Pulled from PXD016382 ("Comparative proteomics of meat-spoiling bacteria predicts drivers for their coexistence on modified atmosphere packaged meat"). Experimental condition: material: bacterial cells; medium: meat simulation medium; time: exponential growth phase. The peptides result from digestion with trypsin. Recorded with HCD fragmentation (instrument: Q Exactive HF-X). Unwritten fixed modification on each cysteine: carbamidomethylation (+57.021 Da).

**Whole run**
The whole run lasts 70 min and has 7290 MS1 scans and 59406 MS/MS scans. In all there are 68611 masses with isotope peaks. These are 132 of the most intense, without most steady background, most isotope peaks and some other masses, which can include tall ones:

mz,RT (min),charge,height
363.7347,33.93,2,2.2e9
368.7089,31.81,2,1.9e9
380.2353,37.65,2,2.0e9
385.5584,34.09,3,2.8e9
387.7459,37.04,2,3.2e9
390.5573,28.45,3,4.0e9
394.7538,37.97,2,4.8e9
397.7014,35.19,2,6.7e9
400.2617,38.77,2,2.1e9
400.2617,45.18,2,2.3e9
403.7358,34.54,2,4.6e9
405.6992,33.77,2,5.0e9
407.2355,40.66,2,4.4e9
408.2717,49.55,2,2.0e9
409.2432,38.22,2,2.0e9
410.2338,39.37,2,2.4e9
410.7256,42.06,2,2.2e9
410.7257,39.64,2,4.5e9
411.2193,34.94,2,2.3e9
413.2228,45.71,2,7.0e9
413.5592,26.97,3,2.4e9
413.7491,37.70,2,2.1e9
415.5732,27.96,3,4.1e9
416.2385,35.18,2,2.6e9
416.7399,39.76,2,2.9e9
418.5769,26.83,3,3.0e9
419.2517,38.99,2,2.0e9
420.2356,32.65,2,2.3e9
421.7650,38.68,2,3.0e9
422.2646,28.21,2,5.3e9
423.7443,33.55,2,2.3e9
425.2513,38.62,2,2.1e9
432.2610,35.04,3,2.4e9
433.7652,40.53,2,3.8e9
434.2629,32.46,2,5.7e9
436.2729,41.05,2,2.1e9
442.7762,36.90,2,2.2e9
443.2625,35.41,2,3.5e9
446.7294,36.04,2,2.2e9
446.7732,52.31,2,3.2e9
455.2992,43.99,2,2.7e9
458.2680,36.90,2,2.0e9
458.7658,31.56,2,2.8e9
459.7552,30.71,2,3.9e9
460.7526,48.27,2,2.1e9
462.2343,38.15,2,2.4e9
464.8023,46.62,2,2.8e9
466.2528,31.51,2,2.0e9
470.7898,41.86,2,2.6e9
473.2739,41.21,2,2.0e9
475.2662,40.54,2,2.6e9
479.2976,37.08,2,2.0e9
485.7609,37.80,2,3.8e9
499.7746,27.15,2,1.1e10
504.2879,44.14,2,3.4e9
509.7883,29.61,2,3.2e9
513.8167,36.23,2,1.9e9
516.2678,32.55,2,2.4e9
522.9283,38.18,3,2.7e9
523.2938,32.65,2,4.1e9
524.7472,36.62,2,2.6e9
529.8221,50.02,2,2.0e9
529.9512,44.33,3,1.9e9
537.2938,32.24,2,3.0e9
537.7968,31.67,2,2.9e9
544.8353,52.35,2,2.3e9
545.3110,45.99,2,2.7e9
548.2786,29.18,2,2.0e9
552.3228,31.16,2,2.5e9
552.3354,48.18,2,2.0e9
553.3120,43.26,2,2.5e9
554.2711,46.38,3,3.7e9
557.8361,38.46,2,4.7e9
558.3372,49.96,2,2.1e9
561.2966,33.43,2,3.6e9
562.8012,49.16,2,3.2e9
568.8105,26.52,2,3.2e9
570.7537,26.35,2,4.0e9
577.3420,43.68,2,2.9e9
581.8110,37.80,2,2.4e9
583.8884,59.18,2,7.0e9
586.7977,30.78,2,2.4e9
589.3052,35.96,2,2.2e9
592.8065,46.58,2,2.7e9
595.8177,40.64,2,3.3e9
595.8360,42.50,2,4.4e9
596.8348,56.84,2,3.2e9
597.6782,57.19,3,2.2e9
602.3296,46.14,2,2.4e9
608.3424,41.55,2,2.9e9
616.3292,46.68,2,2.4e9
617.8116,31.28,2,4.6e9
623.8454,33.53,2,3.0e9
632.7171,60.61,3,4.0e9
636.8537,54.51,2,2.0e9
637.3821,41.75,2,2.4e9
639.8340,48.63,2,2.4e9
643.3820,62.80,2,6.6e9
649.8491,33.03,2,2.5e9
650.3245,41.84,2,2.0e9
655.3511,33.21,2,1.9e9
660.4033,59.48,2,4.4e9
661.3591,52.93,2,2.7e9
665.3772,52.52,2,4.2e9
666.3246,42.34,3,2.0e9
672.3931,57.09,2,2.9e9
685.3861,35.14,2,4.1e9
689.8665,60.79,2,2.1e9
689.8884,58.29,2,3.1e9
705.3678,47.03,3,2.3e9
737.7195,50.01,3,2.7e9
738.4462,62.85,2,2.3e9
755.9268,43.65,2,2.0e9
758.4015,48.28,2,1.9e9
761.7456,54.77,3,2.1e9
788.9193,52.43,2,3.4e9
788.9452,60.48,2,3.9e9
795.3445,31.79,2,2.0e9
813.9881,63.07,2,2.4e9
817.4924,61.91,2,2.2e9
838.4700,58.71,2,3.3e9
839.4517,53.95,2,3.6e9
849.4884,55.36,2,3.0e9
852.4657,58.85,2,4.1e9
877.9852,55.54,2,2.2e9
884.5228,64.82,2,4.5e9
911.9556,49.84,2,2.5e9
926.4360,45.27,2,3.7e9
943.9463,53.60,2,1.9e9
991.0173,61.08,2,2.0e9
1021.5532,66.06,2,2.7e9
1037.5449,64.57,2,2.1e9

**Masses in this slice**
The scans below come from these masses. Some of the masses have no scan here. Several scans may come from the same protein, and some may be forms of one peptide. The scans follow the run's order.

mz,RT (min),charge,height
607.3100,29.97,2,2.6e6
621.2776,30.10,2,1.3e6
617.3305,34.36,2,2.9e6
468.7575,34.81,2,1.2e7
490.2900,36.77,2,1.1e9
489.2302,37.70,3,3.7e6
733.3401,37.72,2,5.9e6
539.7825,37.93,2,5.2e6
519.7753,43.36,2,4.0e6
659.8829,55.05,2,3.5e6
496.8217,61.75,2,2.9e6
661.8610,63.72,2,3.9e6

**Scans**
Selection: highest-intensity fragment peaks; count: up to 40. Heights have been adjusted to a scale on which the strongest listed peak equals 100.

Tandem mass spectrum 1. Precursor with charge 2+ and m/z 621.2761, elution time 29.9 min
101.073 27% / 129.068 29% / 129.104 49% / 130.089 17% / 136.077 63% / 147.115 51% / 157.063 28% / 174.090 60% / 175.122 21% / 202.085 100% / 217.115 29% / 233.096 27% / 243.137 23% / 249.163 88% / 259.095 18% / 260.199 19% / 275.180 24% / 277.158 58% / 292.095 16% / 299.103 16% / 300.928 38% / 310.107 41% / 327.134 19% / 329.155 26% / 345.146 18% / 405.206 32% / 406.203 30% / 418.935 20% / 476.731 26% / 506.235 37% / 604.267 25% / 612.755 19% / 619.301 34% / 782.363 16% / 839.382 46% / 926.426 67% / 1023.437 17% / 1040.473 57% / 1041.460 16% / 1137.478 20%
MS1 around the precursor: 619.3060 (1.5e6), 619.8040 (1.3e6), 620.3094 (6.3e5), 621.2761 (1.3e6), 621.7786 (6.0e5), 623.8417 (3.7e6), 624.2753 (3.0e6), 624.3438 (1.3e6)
Likeliest peptide: NSNSGYDDEIK, probability 0.99
Annotated peaks: y1-H2O at 129.10 | y1-NH3 at 130.09 | imm(Y) at 136.08 | y1 at 147.12 | a2 at 174.09 | b2 at 202.09 | EI internal at 243.14 | y2 at 260.20 | b3-NH3 at 299.10 | parent-NH3^2 at 612.76 | y5 at 619.30 | y6 at 782.36 | y7 at 839.38 | y8 at 926.43 | y9-NH3 at 1023.44 | y9 at 1040.47

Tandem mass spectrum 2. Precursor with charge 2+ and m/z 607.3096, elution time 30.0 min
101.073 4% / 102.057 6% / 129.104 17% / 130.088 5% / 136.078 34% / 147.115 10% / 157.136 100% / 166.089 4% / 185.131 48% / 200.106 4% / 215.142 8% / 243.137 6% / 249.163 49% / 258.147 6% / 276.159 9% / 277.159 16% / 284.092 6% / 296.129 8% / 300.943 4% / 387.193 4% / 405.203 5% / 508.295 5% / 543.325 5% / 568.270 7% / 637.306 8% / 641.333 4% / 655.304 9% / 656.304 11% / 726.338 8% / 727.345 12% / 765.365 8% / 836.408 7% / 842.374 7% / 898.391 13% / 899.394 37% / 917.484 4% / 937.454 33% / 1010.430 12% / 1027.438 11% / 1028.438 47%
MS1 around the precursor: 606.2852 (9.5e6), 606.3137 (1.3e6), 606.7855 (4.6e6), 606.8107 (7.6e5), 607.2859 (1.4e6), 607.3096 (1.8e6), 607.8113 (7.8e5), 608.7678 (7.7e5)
Likeliest peptide: YITAQSNMASK, probability 0.99
Annotated peaks: imm(Q) at 101.07 | y1-H2O at 129.10 | y1-NH3 at 130.09 | imm(Y) at 136.08 | y1 at 147.12 | a2 at 249.16 | b2 at 277.16 | y6 at 637.31 | y7 at 765.37 | y8 at 836.41 | y9 at 937.45
Likely co-fragmented peptide: ALEGDASYEEK/2 at m/z 606.28, with b2 at 185.13 | y2 at 276.16 | y3 at 405.20 | y4 at 568.27 | y5 at 655.30 | y6 at 726.34 | y8 at 898.39 | y9 at 1027.44

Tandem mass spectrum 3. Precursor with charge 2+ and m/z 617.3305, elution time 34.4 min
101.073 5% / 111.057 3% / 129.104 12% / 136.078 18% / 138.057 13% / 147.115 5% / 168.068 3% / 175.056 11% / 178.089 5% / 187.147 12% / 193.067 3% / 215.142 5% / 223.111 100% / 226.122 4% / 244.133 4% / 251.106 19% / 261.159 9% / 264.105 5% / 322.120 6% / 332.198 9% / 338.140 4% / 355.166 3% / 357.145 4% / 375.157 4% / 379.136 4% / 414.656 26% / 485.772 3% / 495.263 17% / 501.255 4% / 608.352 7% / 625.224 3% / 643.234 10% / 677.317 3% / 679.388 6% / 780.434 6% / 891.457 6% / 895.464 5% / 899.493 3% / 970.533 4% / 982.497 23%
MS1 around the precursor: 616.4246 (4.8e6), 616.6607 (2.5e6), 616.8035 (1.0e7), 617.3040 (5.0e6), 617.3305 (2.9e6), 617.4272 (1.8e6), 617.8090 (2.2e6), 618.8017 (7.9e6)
Likeliest peptide: TLQTLDDATQK, probability 0.90
Annotated peaks: y1 at 147.12 | a2 at 187.15 | b2 at 215.14 | y9-H2O^2 at 501.26 | y6 at 677.32 | y8 at 891.46

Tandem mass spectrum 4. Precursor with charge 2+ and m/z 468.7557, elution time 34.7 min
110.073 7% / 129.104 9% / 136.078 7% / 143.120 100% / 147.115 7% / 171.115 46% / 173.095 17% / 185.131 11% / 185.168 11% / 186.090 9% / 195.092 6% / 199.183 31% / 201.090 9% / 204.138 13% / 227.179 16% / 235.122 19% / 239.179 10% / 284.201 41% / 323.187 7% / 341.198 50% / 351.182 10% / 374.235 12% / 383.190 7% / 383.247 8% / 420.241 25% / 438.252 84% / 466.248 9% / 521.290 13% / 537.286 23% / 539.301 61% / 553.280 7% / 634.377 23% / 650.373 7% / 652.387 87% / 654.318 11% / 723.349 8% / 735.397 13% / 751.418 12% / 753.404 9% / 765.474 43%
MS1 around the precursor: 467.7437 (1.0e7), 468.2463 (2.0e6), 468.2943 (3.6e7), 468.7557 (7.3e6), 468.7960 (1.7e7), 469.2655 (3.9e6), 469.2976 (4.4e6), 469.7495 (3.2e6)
Likeliest peptide: GQTIAFSGR, probability 0.90
Annotated peaks: b2 at 186.09 | y4 at 466.25 | y5 at 537.29 | y6 at 650.37 | y7 at 751.42
Likely co-fragmented peptide: GLILTPHGK/2 at m/z 468.30, with y1 at 147.12 | b2 at 171.12 | y2 at 204.14 | b3 at 284.20 | y3 at 341.20 | y4 at 438.25 | y5 at 539.30 | y6 at 652.39 | y7 at 765.47

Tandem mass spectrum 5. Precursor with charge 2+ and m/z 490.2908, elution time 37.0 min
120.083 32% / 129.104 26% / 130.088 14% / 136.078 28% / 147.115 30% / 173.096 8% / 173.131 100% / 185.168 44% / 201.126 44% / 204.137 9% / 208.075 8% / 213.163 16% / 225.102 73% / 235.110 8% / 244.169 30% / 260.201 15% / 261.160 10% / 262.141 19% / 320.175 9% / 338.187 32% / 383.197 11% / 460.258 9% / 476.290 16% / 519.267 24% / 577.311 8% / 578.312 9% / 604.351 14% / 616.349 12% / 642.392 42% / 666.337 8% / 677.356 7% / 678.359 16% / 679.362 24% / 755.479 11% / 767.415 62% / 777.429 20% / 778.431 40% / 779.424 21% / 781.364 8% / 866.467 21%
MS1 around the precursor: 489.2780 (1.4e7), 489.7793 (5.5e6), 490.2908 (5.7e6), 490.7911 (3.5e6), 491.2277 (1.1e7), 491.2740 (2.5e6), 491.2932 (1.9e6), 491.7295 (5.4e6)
Likeliest peptide: SHIPIGDLK, probability 0.80
Annotated peaks: y1-H2O at 129.10 | y1-NH3 at 130.09 | y1 at 147.12 | b2 at 225.10 | y2 at 260.20 | b3-H2O at 320.18 | b3 at 338.19 | PIGD internal at 383.20 | y6 at 642.39 | y7 at 755.48

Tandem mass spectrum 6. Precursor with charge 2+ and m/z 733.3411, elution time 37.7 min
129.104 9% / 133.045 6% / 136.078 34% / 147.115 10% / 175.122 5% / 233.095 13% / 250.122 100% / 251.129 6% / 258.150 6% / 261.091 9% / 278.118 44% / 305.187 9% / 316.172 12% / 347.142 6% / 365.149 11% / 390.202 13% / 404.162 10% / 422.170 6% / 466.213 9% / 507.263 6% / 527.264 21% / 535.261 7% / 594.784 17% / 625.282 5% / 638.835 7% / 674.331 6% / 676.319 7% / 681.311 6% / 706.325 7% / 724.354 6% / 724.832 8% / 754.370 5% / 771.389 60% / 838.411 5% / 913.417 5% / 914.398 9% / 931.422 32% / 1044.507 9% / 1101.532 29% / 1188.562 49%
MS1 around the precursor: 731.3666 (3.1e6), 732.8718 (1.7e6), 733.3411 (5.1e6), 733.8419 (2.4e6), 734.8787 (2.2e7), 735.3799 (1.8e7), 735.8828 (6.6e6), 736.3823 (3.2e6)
Likeliest peptide: NYSGLCPFHNEK, probability 0.99
Annotated peaks: y1-H2O at 129.10 | imm(C(cam)) at 133.05 | imm(Y) at 136.08 | y1 at 147.12 | a2 at 250.12 | y2-H2O at 258.15 | b2-NH3 at 261.09 | b2 at 278.12 | b3-H2O at 347.14 | b3 at 365.15 | y3 at 390.20 | b4-H2O at 404.16 | b4 at 422.17 | y7^2 at 466.21 | a5 at 507.26 | y4 at 527.26 | b5 at 535.26 | y10^2 at 594.78 | PFHNE internal at 625.28 | y5 at 674.33 | y11^2 at 676.32 | parent-NH3^2 at 724.83 | y6-NH3 at 754.37 | y6 at 771.39 | y7-H2O at 913.42 | y7-NH3 at 914.40 | y7 at 931.42 | y8 at 1044.51 | y9 at 1101.53 | y10 at 1188.56

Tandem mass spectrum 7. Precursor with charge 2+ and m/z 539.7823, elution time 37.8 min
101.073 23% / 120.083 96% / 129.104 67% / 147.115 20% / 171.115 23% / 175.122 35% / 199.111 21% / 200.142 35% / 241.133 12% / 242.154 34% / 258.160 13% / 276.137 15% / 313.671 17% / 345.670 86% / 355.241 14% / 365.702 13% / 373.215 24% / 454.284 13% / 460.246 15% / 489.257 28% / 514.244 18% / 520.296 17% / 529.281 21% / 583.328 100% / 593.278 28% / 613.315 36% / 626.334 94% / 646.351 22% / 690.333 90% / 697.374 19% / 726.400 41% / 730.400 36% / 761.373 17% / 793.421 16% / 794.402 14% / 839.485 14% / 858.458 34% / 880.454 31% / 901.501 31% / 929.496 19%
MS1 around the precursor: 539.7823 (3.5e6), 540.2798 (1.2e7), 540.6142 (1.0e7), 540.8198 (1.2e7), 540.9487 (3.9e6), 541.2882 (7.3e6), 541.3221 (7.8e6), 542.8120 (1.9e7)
Likeliest peptide: TPSFSVSPEK, probability 0.99
Annotated peaks: imm(F) at 120.08 | y1-H2O at 129.10 | y1 at 147.12 | a2 at 171.12 | b2 at 199.11 | y3 at 373.22 | y4 at 460.25 | y9^2 at 489.26 | y6 at 646.35 | y7 at 793.42 | y8 at 880.45

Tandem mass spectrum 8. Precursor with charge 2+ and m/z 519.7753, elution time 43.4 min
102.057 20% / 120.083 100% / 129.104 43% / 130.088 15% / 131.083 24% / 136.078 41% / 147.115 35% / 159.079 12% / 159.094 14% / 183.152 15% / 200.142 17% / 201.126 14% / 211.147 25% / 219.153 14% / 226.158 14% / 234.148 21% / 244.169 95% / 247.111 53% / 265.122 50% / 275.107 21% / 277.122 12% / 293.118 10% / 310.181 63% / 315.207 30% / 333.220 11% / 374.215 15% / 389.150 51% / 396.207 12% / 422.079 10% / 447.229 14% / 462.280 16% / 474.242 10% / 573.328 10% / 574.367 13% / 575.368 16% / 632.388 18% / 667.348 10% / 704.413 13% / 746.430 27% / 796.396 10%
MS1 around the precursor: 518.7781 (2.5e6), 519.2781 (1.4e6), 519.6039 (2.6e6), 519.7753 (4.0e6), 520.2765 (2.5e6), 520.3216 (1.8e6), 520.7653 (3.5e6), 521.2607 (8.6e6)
Likeliest peptide: EYNIGFAPK, probability 0.99
Annotated peaks: a1 at 102.06 | imm(F) at 120.08 | y1-H2O at 129.10 | y1-NH3 at 130.09 | imm(Y) at 136.08 | y1 at 147.12 | y2-H2O at 226.16 | y2 at 244.17 | a2 at 265.12 | b2-H2O at 275.11 | b2 at 293.12 | y3 at 315.21 | b3-H2O at 389.15 | y4 at 462.28 | y6 at 632.39 | y7 at 746.43

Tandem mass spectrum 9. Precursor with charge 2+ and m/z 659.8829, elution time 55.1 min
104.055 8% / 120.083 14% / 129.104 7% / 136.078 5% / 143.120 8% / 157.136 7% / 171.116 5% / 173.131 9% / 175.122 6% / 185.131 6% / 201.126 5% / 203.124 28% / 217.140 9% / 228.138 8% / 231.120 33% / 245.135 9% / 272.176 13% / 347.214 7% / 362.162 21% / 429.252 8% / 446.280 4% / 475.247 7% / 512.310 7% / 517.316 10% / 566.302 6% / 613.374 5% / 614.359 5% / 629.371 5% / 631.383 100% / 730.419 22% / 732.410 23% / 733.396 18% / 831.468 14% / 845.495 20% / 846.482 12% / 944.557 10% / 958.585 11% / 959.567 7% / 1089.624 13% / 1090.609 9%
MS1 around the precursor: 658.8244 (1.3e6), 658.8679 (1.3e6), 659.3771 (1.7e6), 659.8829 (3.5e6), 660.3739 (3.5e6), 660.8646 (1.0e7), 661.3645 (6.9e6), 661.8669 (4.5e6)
Likeliest peptide: GLGFLTPSLAGASK, probability 0.90; else LVM(ox)LLTDASAIR, probability 0.05
Annotated peaks (top candidate): imm(F) at 120.08 | y1-H2O at 129.10 | a2 at 143.12 | b2 at 171.12 | b3 at 228.14 | y8 at 730.42 | y9 at 831.47 | y10 at 944.56
Likely co-fragmented peptide: MVMLLTNAASIR/2 at m/z 660.37, with y1 at 175.12 | b2 at 231.12 | b3 at 362.16 | y4 at 446.28 | b4 at 475.25 | y5 at 517.32 | y7 at 732.41 | y8 at 845.50 | y9 at 958.59 | y10 at 1089.62

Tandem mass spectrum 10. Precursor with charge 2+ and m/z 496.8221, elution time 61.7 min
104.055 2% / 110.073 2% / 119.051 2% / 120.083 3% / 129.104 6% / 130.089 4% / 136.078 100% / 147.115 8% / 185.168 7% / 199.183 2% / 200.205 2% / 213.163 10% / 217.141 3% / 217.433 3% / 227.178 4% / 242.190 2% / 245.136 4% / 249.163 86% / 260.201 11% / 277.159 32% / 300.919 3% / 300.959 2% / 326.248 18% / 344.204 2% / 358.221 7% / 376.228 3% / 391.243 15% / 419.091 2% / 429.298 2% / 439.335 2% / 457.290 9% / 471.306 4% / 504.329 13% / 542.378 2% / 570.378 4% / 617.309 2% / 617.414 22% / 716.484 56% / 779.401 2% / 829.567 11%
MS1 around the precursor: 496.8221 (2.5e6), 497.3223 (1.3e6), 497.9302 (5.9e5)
Likeliest peptide: YLVLLMLK, probability 0.99
Annotated peaks: imm(M) at 104.06 | y1-H2O at 129.10 | y1-NH3 at 130.09 | imm(Y) at 136.08 | y1 at 147.12 | LV-CO internal at 185.17 | LL-CO internal at 199.18 | LV internal at 213.16 | LM-CO internal at 217.14 | LL internal at 227.18 | y2-H2O at 242.19 | LM internal at 245.14 | a2 at 249.16 | y2 at 260.20 | b2 at 277.16 | LVL internal at 326.25 | b3-H2O at 358.22 | b3 at 376.23 | y3 at 391.24 | LVLL internal at 439.34 | VLLM internal at 457.29 | b4-H2O at 471.31 | y4 at 504.33 | y5 at 617.41 | y6 at 716.48 | y7 at 829.57

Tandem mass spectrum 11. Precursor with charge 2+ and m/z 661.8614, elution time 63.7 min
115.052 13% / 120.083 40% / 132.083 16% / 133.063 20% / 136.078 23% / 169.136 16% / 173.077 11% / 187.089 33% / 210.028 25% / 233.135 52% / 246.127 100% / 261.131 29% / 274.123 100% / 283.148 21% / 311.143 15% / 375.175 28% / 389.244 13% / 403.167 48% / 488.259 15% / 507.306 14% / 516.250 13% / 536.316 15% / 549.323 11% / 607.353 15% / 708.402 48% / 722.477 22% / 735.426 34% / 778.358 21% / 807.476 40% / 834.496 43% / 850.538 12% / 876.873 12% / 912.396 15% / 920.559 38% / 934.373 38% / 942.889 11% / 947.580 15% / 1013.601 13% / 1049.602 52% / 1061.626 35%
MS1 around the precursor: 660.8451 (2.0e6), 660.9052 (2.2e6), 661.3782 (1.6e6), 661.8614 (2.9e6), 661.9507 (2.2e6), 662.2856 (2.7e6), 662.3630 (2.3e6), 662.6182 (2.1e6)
Likeliest peptide: SWELVTAFLEK, probability 0.99
Annotated peaks: imm(F) at 120.08 | a2 at 246.13 | b2 at 274.12 | a3 at 375.18 | y3 at 389.24 | b3 at 403.17 | b4 at 516.25 | y4 at 536.32 | y5 at 607.35 | y6 at 708.40 | y7 at 807.48 | y8 at 920.56 | y9 at 1049.60
Likely co-fragmented peptide: M(ox)INIVSVLFNR/2 at m/z 661.38, with b2 at 261.13 | b4 at 488.26 | y4 at 549.32 | y6 at 735.43 | y7 at 834.50 | y8 at 947.58 | y9 at 1061.63

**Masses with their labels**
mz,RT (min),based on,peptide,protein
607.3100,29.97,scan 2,YITAQSNMASK,Phage tail tape measure protein (A0A291BW48)
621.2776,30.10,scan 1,NSNSGYDDEIK,Phage tail tape measure protein (A0A291BW48)
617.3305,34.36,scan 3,TLQTLDDATQK,Phage tail tape measure protein (A0A291BW48)
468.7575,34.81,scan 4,GQTIAFSGR,dnaG
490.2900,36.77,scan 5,SHIPIGDLK (uncertain),"dnaG, if the peptide is right"
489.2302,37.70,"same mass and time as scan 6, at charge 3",NYSGLCPFHNEK,dnaG
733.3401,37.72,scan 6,NYSGLCPFHNEK,dnaG
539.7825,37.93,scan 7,TPSFSVSPEK,dnaG
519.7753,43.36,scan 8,EYNIGFAPK,dnaG
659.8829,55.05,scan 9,GLGFLTPSLAGASK,Phage tail tape measure protein (A0A291BW48)
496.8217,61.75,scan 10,YLVLLMLK,dnaG
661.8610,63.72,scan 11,SWELVTAFLEK,dnaG

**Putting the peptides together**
- Scans 1, 2, 3 and 9: 4 peptides of Phage tail tape measure protein (CNY62_02425, A0A291BW48). These scans cover residues 635-648, 807-817, 953-963 and 974-984 of its 1854 residues.
- Scans 4, 6, 7, 8, 10 and 11: 6 peptides of DNA primase (dnaG, A0A2X0PY11). These scans cover residues 35-56, 163-182, 221-229 and 471-478 of its 605 residues. Scan 5 may belong here too.